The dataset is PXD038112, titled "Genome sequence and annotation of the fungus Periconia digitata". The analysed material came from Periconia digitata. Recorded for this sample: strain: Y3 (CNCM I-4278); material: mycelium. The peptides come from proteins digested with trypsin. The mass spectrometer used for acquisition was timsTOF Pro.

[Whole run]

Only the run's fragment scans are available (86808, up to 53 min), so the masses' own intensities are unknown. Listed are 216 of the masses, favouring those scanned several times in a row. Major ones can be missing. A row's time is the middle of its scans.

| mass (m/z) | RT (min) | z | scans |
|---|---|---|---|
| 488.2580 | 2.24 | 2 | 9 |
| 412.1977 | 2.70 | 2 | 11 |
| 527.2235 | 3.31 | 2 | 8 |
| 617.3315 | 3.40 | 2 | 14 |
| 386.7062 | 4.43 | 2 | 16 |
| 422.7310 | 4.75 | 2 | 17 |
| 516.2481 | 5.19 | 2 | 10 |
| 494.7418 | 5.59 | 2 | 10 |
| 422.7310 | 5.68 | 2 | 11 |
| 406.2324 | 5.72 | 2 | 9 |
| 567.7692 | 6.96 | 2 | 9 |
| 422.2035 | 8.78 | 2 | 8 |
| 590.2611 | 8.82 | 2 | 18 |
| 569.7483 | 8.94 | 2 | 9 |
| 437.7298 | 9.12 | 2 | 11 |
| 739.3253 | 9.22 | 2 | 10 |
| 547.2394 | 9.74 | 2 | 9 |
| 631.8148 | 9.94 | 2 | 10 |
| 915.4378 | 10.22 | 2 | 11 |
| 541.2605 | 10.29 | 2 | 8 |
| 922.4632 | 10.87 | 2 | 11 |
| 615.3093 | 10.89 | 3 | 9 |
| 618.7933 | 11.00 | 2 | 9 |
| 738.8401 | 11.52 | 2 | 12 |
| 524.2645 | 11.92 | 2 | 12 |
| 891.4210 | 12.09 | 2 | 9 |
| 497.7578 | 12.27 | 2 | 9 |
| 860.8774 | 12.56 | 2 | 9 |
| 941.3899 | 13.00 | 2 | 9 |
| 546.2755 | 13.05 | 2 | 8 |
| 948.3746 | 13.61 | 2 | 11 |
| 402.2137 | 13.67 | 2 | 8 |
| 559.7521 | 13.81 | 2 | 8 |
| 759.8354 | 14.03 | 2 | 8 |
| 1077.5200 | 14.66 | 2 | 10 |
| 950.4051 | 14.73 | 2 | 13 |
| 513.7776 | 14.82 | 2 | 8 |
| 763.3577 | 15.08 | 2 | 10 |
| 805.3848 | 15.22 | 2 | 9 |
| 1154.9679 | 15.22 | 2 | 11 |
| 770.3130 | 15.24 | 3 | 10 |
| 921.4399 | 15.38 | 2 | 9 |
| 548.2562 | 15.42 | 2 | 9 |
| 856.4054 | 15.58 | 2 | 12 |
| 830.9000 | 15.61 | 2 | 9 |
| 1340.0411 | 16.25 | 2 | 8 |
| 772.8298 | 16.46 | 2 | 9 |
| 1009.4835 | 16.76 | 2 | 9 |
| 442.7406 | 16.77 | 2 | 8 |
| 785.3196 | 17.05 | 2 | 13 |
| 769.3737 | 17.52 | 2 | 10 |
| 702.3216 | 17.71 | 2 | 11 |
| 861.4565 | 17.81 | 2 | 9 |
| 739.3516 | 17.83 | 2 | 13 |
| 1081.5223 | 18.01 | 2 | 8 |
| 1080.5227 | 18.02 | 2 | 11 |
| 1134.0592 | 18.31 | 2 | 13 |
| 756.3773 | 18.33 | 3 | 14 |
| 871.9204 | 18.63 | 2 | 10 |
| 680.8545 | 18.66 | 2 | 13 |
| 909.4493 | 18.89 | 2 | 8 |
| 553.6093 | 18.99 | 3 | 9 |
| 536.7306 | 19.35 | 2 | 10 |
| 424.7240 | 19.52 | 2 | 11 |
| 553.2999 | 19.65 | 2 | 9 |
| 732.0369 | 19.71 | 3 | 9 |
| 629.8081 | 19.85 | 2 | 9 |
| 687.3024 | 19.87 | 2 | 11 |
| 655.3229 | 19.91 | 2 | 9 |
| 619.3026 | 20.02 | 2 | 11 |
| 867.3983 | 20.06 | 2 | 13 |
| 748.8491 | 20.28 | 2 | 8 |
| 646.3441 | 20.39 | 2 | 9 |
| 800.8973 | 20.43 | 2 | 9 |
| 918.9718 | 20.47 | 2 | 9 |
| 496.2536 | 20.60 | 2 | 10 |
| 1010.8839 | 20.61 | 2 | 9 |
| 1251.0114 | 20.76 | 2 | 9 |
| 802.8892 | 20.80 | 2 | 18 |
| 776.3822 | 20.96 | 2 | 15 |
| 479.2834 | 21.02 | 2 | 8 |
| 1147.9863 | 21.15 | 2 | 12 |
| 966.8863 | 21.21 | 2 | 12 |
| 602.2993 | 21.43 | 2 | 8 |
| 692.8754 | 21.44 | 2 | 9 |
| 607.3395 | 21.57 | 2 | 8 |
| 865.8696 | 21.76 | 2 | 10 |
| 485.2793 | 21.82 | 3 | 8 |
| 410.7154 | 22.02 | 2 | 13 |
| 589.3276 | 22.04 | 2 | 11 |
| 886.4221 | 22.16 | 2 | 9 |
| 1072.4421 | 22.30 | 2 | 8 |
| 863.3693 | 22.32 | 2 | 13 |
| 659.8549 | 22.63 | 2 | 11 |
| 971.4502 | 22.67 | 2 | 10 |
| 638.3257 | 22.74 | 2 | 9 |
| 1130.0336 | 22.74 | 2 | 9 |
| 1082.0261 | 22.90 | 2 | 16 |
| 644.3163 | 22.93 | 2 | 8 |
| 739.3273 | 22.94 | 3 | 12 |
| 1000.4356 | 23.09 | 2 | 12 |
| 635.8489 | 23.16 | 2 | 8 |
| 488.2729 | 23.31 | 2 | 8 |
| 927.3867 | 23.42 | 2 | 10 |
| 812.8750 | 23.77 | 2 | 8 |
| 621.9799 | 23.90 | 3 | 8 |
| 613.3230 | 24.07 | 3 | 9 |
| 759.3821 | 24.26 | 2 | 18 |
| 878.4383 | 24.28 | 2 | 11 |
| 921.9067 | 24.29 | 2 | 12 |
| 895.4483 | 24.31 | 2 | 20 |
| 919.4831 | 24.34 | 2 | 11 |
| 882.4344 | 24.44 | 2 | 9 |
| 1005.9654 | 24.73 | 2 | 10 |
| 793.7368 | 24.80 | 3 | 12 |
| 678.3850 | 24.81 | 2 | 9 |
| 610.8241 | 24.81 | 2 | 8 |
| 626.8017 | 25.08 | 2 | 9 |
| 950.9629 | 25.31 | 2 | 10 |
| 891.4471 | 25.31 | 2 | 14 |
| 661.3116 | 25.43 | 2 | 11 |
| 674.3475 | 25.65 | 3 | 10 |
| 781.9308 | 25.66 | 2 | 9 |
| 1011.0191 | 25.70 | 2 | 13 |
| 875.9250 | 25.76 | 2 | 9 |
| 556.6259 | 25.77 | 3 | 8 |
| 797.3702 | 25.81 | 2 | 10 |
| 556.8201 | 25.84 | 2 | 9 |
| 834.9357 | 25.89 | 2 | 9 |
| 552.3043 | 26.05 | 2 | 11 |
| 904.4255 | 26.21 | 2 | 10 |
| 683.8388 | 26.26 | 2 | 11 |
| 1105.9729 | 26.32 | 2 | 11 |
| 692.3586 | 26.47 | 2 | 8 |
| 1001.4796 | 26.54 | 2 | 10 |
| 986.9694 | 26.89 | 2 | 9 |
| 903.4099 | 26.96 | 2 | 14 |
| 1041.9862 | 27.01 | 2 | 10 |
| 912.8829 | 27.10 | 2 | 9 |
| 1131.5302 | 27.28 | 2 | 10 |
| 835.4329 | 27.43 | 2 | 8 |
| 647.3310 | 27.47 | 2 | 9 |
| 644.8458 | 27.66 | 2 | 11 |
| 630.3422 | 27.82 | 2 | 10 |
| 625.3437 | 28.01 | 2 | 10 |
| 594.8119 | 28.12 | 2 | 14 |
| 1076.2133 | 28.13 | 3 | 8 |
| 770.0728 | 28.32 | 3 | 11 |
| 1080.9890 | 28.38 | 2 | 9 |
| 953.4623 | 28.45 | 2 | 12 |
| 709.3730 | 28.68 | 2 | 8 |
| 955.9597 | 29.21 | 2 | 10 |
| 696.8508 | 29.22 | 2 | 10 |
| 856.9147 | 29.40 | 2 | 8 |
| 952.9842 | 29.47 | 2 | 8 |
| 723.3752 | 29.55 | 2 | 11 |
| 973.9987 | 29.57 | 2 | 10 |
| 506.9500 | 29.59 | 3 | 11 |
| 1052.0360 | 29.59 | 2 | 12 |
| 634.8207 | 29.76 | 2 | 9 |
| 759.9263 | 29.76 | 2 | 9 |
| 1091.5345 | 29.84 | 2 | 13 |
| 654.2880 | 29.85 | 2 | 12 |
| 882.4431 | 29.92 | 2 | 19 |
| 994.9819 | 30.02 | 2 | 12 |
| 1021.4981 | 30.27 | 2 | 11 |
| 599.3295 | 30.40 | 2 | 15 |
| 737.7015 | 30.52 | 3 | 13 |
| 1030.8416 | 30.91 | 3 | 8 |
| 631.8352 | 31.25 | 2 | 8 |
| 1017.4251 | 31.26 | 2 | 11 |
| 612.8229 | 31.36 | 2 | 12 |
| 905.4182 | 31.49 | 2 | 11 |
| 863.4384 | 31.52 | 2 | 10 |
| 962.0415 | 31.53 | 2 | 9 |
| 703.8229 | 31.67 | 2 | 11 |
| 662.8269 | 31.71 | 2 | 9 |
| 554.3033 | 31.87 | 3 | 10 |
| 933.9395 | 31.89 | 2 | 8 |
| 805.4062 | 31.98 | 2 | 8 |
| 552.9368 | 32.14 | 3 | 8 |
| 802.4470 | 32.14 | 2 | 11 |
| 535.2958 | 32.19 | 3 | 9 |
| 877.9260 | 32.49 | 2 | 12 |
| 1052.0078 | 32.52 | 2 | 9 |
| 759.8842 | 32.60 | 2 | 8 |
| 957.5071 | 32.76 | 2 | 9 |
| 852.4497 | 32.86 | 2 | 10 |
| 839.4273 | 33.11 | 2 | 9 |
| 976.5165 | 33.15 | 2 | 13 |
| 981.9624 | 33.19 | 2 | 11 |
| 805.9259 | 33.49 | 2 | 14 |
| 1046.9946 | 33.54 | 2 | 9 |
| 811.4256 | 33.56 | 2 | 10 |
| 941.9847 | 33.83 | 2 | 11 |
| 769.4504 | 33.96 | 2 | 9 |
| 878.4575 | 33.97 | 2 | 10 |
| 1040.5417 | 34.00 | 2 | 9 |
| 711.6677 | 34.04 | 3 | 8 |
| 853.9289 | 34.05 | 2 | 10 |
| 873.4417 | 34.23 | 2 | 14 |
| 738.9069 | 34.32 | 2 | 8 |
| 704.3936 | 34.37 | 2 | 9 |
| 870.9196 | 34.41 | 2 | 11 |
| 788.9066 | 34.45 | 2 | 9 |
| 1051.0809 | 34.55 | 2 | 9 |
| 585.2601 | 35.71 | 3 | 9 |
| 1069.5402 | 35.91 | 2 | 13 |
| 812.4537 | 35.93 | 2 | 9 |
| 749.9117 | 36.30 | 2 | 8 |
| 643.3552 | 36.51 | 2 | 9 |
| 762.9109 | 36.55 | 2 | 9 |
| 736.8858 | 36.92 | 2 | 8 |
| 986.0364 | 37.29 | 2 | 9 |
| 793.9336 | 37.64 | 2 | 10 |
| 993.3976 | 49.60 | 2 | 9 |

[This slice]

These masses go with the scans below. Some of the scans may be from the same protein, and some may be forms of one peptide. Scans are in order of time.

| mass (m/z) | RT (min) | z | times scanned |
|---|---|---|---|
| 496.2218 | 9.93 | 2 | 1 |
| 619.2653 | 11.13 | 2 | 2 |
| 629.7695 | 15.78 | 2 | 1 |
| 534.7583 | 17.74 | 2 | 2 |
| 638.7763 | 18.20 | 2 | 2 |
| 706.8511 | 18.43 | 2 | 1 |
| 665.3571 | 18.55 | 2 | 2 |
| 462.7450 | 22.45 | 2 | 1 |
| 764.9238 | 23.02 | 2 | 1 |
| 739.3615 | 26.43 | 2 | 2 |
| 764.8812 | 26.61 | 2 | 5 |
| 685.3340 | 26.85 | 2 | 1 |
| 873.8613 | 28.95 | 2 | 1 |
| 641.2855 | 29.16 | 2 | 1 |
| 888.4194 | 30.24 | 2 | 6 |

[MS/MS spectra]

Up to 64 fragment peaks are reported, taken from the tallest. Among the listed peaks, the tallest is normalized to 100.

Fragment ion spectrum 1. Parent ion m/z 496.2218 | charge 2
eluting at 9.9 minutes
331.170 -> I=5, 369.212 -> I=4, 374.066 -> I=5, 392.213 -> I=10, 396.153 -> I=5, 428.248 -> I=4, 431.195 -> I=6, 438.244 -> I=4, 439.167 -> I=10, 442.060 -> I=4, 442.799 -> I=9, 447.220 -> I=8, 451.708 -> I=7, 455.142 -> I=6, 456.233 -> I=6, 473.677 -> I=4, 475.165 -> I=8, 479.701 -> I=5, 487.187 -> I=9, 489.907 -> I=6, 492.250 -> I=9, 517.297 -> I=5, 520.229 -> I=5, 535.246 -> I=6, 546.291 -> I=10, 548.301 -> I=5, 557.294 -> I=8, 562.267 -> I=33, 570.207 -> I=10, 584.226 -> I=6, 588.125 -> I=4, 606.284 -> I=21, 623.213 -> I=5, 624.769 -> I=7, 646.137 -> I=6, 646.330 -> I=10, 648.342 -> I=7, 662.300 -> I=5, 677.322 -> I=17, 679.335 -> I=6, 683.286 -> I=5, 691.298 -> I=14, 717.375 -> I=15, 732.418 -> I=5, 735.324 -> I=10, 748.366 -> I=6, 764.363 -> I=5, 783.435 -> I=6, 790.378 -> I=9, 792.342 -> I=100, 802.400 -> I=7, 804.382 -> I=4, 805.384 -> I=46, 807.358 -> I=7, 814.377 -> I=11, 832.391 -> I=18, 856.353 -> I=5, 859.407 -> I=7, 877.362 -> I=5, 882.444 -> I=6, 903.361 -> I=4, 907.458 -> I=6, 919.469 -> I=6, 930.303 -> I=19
First choice: AQDAASDWK (confident, 98%)
Protein: LysM domain-containing protein (PDIGIT_LOCUS6030, A0A9W4UDN1)
Fragment assignments:
ion	m/z
y4	535.246
y5	606.284
y6	677.322
y7	792.342
y3-NH3	431.195
y8-H2O++	451.708

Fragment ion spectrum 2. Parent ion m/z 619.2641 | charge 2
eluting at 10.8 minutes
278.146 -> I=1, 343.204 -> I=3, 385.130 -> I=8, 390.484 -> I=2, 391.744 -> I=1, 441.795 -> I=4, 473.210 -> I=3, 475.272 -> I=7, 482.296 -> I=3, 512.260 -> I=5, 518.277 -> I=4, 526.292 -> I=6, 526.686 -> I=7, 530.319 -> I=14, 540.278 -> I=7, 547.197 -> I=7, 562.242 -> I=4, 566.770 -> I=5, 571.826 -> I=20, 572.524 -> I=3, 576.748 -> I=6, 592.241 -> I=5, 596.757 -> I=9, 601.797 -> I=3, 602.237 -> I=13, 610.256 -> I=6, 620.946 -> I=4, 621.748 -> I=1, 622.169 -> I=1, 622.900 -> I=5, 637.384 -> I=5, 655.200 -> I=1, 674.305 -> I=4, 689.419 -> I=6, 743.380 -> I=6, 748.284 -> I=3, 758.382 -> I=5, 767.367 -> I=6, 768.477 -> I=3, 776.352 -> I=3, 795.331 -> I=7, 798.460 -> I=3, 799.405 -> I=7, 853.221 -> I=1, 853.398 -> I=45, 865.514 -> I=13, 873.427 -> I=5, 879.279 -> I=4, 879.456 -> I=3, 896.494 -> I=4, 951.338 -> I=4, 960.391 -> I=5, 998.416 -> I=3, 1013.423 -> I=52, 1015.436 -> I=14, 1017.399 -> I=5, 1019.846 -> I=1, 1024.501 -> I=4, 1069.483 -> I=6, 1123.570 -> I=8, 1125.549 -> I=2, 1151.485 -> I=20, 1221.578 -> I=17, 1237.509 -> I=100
First choice: unknown

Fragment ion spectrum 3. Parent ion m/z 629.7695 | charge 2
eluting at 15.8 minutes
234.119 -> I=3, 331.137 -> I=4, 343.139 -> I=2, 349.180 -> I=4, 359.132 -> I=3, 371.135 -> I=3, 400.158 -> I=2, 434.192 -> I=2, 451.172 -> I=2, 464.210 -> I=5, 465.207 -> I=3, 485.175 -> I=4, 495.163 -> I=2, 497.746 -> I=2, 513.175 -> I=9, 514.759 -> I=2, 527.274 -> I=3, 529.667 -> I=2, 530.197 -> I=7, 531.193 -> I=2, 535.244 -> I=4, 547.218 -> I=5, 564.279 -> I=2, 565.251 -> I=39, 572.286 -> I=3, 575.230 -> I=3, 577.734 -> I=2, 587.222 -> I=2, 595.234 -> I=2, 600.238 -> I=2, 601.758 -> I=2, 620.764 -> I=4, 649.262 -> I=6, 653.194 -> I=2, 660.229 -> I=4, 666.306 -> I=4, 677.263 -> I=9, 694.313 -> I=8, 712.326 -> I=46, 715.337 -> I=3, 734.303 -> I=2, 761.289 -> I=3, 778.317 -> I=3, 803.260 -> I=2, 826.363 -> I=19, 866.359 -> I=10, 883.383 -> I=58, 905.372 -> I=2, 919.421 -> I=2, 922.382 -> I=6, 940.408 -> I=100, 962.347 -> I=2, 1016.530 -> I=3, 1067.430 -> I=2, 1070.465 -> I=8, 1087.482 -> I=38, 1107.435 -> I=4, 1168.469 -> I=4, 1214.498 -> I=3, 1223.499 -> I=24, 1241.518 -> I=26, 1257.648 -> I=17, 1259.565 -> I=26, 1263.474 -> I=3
First choice: GNFGGNFTDSSR (confident, 99%)
Protein: LysM domain-containing protein (PDIGIT_LOCUS6030, A0A9W4UDN1)
Fragment assignments:
ion	m/z
y3	349.180
y4	464.210
y5	565.251
y6	712.326
y7	826.363
y8	883.383
y9	940.408
y10	1087.482
b6	547.218
y6-H2O	694.313
y8-NH3	866.359
y9-H2O	922.382
y10-NH3	1070.465
y10-H2O++	535.244
b4-NH3	359.132
b6-NH3	530.197
b7-NH3	677.263
b8-NH3	778.317
p-H2O++	620.764

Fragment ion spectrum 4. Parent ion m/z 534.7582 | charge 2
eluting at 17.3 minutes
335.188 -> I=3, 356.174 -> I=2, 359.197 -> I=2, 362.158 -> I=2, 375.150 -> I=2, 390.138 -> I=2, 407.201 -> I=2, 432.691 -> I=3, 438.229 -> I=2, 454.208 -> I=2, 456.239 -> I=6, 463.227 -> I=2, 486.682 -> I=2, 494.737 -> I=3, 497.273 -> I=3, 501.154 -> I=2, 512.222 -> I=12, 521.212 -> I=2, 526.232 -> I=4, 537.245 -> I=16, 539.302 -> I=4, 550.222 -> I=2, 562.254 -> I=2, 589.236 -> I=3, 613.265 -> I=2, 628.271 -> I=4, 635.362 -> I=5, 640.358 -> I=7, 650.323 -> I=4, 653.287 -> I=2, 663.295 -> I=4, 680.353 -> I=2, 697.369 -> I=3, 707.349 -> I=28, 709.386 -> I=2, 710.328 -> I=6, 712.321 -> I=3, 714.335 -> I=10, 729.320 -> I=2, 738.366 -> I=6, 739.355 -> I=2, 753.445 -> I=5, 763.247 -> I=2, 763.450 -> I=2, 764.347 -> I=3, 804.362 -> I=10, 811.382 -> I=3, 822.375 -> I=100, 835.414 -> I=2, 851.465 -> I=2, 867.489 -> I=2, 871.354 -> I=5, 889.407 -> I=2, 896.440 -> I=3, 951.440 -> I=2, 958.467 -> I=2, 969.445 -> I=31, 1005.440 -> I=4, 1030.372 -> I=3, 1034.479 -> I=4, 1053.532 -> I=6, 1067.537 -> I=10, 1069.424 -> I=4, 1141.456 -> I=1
First choice: VFDGISDTSK (confident, 99%)
Protein: PB1 domain-containing protein (PDIGIT_LOCUS13518, A0A9W4XYS5)
Fragment assignments:
ion	m/z
y3	335.188
y5	537.245
y6	650.323
y7	707.349
y8	822.375
y9	969.445
y8-H2O	804.362
Apparently also in the isolation window: SNNLLAPPDK/2 at m/z 534.78, with y4 456.239, y6 640.358, y7 753.445, y8 867.489

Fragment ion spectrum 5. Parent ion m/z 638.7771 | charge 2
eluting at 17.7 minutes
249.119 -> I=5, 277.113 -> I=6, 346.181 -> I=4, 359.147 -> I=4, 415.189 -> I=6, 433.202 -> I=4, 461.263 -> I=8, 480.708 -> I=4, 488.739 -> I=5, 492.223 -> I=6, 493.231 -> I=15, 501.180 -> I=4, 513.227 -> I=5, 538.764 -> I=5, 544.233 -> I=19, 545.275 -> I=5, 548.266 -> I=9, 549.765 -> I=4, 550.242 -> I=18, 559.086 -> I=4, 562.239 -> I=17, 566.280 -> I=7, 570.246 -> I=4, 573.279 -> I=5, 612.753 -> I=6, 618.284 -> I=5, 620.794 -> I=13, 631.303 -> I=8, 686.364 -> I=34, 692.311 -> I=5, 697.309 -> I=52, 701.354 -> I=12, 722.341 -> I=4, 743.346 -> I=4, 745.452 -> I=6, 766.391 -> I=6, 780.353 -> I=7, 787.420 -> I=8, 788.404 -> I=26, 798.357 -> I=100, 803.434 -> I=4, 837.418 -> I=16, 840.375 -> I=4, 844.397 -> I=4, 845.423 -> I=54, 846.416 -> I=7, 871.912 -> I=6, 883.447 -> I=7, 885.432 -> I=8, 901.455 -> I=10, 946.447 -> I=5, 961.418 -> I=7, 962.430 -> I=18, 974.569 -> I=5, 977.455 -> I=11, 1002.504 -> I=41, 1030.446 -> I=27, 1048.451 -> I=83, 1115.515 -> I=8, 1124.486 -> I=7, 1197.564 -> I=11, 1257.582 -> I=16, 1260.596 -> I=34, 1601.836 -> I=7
First choice: EVSYTFGDSGSK (confident, 99%)
Protein: Cell cycle control protein cwf19 (PDIGIT_LOCUS1202, A0A9W4U1A8)
Fragment assignments:
ion	m/z
y6	550.242
y7	697.309
y8	798.357
y9	961.418
y10	1048.451
y8-H2O	780.353
y10-H2O	1030.446

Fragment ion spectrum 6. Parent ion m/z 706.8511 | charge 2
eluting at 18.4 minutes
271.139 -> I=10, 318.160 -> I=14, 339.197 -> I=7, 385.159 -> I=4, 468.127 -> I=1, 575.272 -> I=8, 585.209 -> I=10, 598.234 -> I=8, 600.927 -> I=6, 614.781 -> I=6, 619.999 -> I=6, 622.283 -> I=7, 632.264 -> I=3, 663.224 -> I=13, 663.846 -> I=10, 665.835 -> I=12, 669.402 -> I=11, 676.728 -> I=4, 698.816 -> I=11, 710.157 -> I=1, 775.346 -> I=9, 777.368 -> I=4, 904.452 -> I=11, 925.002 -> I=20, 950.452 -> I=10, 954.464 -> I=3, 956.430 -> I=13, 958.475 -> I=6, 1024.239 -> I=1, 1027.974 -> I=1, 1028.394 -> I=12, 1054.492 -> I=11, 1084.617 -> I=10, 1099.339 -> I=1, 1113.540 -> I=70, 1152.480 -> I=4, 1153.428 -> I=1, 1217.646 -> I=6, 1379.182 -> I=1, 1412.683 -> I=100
First choice: IGEPQIAEDTPSR (possible, 40%)
Protein: BTB domain-containing protein (PDIGIT_LOCUS55, A0A9W4U299), if the peptide is right
Fragment assignments:
ion	m/z
y5	575.272
y7	775.346
y10	1113.540
b10	1054.492

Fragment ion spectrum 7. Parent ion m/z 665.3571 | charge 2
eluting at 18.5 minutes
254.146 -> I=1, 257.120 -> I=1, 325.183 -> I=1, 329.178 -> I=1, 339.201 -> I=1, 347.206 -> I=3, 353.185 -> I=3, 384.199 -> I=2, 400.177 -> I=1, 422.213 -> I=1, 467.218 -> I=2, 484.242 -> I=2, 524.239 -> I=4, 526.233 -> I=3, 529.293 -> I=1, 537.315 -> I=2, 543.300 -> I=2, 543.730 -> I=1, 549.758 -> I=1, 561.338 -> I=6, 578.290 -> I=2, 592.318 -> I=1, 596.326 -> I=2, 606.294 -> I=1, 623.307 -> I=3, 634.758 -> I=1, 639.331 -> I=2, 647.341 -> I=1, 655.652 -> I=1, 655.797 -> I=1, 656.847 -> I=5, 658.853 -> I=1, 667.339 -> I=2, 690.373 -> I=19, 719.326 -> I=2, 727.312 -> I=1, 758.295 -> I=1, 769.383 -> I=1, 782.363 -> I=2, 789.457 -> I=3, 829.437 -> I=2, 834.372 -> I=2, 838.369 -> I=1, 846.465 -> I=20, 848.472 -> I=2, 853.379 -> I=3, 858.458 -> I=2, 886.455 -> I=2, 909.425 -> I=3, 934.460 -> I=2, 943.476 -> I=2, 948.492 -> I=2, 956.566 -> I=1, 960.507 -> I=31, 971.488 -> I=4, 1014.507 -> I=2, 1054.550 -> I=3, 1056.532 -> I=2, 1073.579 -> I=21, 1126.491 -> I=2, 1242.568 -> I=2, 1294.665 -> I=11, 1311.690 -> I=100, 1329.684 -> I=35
First choice: QQINGVETIATR (confident, 99%)
Protein: Proteasome assembly chaperone 3 (PDIGIT_LOCUS6780, A0A9W4UEW1)
Fragment assignments:
ion	m/z
y3	347.206
y5	561.338
y6	690.373
y7	789.457
y8	846.465
y9	960.507
y10	1073.579
b2	257.120
b4	484.242
b7	769.383
b10	1054.550
y8-NH3	829.437
y9-NH3	943.476
y11-H2O++	592.318
b3-NH3	353.185
b4-NH3	467.218
b5-NH3	524.239
b6-NH3	623.307
p-NH3++	656.847

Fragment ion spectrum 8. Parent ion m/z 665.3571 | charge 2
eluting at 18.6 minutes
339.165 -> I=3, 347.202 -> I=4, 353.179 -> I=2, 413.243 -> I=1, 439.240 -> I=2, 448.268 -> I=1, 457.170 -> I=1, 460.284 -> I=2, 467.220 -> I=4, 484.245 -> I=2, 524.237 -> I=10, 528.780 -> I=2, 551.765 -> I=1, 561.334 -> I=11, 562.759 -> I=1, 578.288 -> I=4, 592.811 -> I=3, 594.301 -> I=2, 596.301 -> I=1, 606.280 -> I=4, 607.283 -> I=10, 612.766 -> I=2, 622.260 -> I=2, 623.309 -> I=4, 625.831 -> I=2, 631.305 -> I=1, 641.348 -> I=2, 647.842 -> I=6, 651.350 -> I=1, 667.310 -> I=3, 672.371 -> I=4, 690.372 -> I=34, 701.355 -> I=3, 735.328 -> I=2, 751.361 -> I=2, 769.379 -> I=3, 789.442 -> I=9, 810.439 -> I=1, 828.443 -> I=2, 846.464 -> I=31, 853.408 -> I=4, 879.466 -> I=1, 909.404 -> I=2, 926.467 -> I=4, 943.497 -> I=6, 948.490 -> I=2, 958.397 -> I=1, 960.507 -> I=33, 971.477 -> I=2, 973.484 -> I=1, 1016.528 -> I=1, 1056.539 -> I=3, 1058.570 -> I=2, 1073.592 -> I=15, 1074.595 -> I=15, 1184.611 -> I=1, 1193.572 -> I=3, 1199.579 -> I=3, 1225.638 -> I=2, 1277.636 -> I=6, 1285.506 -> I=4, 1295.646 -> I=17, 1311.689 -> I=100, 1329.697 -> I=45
Same precursor as scan 7 and at about the same time. Recurring here: scan 7's b7, y3, y5, y6, y7, y8, y9 and y10.
First choice: QQINGVETIATR (confident, 99%)
Protein: Proteasome assembly chaperone 3 (PDIGIT_LOCUS6780, A0A9W4UEW1)
Fragment assignments:
ion	m/z
y3	347.202
y4	460.284
y5	561.334
y6	690.372
y7	789.442
y8	846.464
y9	960.507
y10	1073.592
b4	484.245
b7	769.379
y6-H2O	672.371
y8-H2O	828.443
y10-NH3++	528.780
y11-NH3	1184.611
y11-NH3++	592.811
b3-NH3	353.179
b4-NH3	467.220
b5-NH3	524.237
b6-NH3	623.309
b7-H2O	751.361
b8-NH3	853.408
p	1329.697
y10 isotope	1074.595

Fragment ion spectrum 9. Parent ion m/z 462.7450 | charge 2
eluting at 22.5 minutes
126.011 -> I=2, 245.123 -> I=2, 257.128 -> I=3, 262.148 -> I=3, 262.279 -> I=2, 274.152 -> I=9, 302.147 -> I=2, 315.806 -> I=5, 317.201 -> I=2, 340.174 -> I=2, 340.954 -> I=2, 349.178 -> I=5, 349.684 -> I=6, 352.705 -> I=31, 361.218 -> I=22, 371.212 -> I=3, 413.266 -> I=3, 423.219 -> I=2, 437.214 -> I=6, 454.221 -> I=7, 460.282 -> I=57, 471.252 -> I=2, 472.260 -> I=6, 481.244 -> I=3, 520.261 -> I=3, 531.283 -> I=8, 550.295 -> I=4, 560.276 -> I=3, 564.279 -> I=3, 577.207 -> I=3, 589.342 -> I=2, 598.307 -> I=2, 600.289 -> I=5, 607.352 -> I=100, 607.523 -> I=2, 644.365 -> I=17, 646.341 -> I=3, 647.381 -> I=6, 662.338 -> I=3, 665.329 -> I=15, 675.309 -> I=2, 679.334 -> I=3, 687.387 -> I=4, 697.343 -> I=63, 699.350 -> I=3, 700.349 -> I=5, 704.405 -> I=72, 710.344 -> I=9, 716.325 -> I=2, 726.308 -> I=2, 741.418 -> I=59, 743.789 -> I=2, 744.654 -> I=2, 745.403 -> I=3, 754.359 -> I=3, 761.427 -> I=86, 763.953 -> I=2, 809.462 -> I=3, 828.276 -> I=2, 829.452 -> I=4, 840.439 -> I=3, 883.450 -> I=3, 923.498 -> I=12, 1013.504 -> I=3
First choice: YGPFVSVR (probable, 95%)
Protein: FAS1 domain-containing protein (PDIGIT_LOCUS12695, A0A9W4UP45)
Fragment assignments:
ion	m/z
y3	361.218
y4	460.282
y5	607.352
y6	704.405
y6++	352.705
y7	761.427
b5	564.279
y5-H2O	589.342
internal GPF	302.147

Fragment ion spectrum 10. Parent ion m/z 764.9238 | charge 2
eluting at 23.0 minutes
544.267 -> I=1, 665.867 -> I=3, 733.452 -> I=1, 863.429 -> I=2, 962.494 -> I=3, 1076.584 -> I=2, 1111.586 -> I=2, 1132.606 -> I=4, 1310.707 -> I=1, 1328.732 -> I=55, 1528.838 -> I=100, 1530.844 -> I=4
First choice: SIPVGIVYRPNDAK (probable, 90%)
Protein: PB1 domain-containing protein (PDIGIT_LOCUS13518, A0A9W4XYS5)
Fragment assignments:
ion	m/z
y5	544.267
y7	863.429
y8	962.494
y10	1132.606
y12	1328.732
y12-H2O	1310.707
p	1528.838

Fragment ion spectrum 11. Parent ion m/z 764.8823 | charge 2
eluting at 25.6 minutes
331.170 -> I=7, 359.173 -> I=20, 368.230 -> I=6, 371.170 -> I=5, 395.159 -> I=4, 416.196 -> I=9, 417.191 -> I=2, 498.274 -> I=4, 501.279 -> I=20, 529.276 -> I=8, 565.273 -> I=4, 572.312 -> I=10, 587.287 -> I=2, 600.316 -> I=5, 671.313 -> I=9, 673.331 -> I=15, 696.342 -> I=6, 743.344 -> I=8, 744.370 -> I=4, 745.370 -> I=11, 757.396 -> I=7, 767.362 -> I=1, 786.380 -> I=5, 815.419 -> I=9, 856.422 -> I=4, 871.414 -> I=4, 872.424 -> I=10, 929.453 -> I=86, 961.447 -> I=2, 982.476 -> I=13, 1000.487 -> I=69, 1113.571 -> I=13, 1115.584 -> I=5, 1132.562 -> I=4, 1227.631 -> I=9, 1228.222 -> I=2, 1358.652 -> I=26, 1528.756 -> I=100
First choice: GIMGGIAGGAAGAFGGHK (confident, 99%)
Protein: LysM domain-containing protein (PDIGIT_LOCUS6030, A0A9W4UDN1)
Fragment assignments:
ion	m/z
y7	673.331
y8	744.370
y9	815.419
y10	872.424
y11	929.453
y12	1000.487
y13	1113.571
y15	1227.631
y16	1358.652
b4	359.173
b5	416.196
b6	529.276
b7	600.316
b11	856.422
y16-NH3++	671.313
b9-H2O	696.342
a6	501.279
p	1528.756

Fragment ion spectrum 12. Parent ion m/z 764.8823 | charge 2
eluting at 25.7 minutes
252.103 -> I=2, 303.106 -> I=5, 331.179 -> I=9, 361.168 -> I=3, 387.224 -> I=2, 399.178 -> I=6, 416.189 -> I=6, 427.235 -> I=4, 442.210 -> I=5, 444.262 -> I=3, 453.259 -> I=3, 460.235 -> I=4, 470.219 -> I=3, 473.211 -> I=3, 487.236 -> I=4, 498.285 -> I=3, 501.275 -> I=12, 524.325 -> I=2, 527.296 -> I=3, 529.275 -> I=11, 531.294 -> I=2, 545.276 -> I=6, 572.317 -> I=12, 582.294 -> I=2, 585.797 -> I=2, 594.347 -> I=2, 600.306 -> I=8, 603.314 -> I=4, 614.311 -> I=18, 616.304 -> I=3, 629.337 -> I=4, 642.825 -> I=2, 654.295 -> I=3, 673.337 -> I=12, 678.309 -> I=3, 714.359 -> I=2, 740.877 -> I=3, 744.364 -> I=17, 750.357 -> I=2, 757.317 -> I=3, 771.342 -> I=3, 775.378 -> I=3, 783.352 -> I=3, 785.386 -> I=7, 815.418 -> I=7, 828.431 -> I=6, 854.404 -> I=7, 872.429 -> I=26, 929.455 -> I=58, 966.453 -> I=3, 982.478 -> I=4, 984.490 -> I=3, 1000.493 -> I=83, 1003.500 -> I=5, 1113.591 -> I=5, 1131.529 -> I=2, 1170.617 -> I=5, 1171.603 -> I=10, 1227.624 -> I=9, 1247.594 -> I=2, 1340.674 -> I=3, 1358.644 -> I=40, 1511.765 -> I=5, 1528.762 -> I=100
The same precursor as scan 11 and at about the same time. Recurring here: that scan's y8, y9, y10, y11, y12, y13, y15 and y16.
First choice: GIMGGIAGGAAGAFGGHK (confident, 99%)
Protein: LysM domain-containing protein (PDIGIT_LOCUS6030, A0A9W4UDN1)
Fragment assignments:
ion	m/z
y5	545.276
y6	616.304
y7	673.337
y8	744.364
y9	815.418
y10	872.429
y11	929.455
y12	1000.493
y13	1113.591
y14	1170.617
y14++	585.797
y15	1227.624
y15++	614.311
y16	1358.644
b5	416.189
b6	529.275
b7	600.306
b9	714.359
b10	785.386
b13	984.490
b7-H2O	582.294
a7	572.317
p	1528.762
internal FGGH	399.178

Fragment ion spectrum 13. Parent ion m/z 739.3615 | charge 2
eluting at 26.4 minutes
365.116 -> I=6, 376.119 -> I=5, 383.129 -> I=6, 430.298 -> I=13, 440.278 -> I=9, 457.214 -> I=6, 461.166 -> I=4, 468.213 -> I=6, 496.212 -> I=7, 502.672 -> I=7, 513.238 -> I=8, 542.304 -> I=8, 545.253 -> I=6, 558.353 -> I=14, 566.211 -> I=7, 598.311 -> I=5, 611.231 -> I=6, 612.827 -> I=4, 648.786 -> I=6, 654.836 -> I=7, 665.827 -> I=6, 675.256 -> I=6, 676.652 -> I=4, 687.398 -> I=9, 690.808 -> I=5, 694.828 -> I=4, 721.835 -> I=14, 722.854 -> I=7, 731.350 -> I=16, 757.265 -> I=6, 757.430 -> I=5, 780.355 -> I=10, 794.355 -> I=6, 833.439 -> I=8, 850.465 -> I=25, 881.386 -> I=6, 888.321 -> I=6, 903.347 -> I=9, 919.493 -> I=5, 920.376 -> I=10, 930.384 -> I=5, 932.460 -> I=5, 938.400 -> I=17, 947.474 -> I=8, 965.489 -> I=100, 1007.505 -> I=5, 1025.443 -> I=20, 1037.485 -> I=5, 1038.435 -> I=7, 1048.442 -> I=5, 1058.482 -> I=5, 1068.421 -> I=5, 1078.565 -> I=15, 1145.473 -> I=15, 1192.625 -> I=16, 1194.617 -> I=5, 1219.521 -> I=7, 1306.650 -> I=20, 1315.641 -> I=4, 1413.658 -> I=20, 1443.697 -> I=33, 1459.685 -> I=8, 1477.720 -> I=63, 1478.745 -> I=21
First choice: GNNNIDYEQLGLK (confident, 99%)
Protein: PB1 domain-containing protein (PDIGIT_LOCUS13518, A0A9W4XYS5)
Fragment assignments:
ion	m/z
y4	430.298
y5	558.353
y6	687.398
y7	850.465
y8	965.489
y9	1078.565
y10	1192.625
y11	1306.650
b5	513.238
b8	920.376
b9	1048.442
y7-NH3	833.439
y8-H2O	947.474
b4-NH3	383.129
b5-NH3	496.212
b6-NH3	611.231
b8-NH3	903.347
p	1477.720

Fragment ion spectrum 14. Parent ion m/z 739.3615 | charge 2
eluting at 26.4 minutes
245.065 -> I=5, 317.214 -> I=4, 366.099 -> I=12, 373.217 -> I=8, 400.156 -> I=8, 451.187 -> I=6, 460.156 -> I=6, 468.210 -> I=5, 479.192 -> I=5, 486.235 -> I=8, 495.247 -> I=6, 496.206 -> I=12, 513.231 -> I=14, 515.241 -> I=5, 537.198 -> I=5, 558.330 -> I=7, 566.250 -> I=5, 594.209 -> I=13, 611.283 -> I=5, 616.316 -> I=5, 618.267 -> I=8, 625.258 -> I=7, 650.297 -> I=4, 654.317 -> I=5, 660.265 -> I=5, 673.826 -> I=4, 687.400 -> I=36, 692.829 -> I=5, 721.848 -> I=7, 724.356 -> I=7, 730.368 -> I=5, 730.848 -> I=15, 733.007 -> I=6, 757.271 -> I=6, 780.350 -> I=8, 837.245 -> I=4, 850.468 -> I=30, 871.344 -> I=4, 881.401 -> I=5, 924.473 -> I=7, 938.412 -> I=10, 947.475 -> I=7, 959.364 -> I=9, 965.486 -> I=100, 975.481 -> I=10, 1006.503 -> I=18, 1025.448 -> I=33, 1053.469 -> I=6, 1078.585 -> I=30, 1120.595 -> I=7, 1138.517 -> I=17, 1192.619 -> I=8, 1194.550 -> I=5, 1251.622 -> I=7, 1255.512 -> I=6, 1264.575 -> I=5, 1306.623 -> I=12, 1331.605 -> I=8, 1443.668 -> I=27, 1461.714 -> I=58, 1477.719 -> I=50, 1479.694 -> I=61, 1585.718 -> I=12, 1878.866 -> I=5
The same precursor as scan 13 and at about the same time. The peaks in common include scan 13's y6, y7, y8, y9 and y10.
First choice: GNNNIDYEQLGLK (confident, 99%)
Protein: PB1 domain-containing protein (PDIGIT_LOCUS13518, A0A9W4XYS5)
Fragment assignments:
ion	m/z
y3	317.214
y6	687.400
y7	850.468
y8	965.486
y9	1078.585
y10	1192.619
b4	400.156
b12	1331.605
y8-H2O	947.475
b5-NH3	496.206
p-H2O++	730.368
p-NH3++	730.848
p	1477.719

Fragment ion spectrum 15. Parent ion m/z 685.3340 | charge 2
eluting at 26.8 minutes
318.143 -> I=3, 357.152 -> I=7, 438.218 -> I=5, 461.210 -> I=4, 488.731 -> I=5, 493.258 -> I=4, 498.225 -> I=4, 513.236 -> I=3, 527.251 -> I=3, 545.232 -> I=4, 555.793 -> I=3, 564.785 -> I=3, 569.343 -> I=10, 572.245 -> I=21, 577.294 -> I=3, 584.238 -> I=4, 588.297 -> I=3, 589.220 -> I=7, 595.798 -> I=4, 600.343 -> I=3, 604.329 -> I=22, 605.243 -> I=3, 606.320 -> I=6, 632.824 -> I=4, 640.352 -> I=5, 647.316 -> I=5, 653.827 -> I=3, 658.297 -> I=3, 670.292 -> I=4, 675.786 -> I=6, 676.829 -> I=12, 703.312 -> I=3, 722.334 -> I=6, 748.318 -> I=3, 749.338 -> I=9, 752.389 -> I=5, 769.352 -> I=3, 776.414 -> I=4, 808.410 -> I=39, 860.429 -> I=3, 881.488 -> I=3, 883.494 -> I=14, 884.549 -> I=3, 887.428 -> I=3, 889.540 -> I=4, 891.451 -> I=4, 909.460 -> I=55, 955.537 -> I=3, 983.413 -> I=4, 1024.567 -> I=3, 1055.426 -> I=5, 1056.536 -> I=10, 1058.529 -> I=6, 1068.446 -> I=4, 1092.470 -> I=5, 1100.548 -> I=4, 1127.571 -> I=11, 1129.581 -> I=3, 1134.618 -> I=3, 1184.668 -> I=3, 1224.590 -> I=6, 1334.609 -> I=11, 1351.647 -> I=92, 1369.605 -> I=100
First choice: QNAFTGFAGSEIK (probable, 90%)
Protein: PB1 domain-containing protein (PDIGIT_LOCUS13518, A0A9W4XYS5)
Fragment assignments:
ion	m/z
y6	604.329
y8	808.410
y9	909.460
y10	1056.536
y11	1127.571
b4	461.210
y9-H2O	891.451
y12-NH3	1224.590
b5-NH3	545.232
b7-NH3	749.338
b11-H2O	1092.470
p-NH3++	676.829

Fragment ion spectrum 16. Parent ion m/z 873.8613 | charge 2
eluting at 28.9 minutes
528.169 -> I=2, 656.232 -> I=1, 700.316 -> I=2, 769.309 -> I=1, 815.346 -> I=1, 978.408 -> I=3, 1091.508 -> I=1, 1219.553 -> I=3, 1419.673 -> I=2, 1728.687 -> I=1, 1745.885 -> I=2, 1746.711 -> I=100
First choice: no confident match

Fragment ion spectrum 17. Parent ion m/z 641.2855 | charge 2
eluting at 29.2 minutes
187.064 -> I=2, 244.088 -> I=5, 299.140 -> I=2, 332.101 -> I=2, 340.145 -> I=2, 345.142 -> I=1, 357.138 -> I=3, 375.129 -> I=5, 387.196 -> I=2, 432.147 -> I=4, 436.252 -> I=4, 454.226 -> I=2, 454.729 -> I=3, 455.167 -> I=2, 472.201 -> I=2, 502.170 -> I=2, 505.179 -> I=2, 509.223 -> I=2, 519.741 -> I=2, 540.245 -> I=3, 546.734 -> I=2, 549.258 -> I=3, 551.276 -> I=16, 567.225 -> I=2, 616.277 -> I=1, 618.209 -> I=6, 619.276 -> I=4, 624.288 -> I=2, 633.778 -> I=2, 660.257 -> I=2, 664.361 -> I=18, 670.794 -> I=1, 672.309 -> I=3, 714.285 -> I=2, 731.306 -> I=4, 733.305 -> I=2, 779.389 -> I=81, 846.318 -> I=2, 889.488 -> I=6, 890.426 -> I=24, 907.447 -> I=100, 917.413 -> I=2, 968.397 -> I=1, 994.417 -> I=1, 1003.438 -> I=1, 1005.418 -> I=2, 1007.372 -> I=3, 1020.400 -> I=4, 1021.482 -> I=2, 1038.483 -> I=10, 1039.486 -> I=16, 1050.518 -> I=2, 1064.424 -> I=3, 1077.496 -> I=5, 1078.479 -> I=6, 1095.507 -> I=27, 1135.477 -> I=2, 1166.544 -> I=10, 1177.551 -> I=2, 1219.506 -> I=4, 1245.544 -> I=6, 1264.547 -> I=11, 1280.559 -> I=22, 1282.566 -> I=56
First choice: DAGMQDLDFAAK (confident, 99%)
Protein: PB1 domain-containing protein (PDIGIT_LOCUS13518, A0A9W4XYS5)
Fragment assignments:
ion	m/z
y4	436.252
y5	551.276
y6	664.361
y7	779.389
y8	907.447
y8++	454.226
y9	1038.483
y9++	519.741
y10	1095.507
y11	1166.544
b3	244.088
b4	375.129
b6	618.209
b7	731.306
b8	846.318
b10	1064.424
b11	1135.477
y8-NH3	890.426
y10-H2O	1077.496
y10-NH3	1078.479
internal QDLD	472.201

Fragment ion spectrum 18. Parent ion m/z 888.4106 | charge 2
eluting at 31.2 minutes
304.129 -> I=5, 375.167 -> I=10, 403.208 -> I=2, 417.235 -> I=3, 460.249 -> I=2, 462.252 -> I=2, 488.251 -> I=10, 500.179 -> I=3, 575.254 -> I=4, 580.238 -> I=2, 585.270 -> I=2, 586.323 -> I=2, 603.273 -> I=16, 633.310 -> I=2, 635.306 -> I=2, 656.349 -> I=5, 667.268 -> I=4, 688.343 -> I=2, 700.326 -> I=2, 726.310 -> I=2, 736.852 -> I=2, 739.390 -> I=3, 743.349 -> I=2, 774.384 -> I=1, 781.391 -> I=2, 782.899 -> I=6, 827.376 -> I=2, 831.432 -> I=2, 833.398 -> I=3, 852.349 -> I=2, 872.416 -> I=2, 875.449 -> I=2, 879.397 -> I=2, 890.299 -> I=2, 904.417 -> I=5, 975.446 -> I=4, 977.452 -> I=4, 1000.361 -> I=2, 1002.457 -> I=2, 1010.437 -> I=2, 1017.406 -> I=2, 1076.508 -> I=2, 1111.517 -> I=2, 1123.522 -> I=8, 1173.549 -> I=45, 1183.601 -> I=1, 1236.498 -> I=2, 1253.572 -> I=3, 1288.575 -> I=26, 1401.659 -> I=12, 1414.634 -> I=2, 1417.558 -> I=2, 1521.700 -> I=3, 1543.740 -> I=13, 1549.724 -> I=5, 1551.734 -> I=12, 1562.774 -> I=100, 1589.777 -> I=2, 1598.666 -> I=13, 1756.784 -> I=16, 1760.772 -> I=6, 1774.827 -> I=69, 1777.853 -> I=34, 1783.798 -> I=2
First choice: no peptide assigned

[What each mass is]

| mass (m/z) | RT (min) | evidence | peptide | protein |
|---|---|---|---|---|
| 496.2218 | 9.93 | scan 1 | AQDAASDWK | LysM domain-containing protein (A0A9W4UDN1) |
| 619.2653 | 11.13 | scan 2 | not assigned | - |
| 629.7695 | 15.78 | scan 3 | GNFGGNFTDSSR | LysM domain-containing protein (A0A9W4UDN1) |
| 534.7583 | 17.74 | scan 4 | VFDGISDTSK | PB1 domain-containing protein (A0A9W4XYS5) |
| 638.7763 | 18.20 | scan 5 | EVSYTFGDSGSK | Cell cycle control protein cwf19 (A0A9W4U1A8) |
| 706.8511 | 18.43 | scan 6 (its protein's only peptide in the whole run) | IGEPQIAEDTPSR (only a guess) | BTB domain-containing protein (A0A9W4U299), if the peptide is right (rests on one peptide) |
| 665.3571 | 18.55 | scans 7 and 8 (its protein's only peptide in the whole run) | QQINGVETIATR | Proteasome assembly chaperone 3 (A0A9W4UEW1) (rests on one peptide) |
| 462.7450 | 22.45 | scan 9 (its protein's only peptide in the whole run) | YGPFVSVR | FAS1 domain-containing protein (A0A9W4UP45) (rests on one peptide) |
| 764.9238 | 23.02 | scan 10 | SIPVGIVYRPNDAK | PB1 domain-containing protein (A0A9W4XYS5) |
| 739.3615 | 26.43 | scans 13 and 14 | GNNNIDYEQLGLK | PB1 domain-containing protein (A0A9W4XYS5) |
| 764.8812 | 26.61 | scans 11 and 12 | GIMGGIAGGAAGAFGGHK | LysM domain-containing protein (A0A9W4UDN1) |
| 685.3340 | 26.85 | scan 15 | QNAFTGFAGSEIK | PB1 domain-containing protein (A0A9W4XYS5) |
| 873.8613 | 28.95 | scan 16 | not assigned | - |
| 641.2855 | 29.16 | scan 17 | DAGMQDLDFAAK | PB1 domain-containing protein (A0A9W4XYS5) |
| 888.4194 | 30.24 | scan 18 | not assigned | - |

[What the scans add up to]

- Scans 1, 3, 11 and 12: 3 peptides of LysM domain-containing protein (PDIGIT_LOCUS6030, A0A9W4UDN1). These scans cover residues 128-145, 171-179 and 225-236 of its 391 residues.
- Scans 4, 10, 13, 14, 15 and 17: 5 peptides of PB1 domain-containing protein (PDIGIT_LOCUS13518, A0A9W4XYS5). These scans cover residues 28-37, 102-114, 137-148, 173-186 and 208-220 of its 580 residues.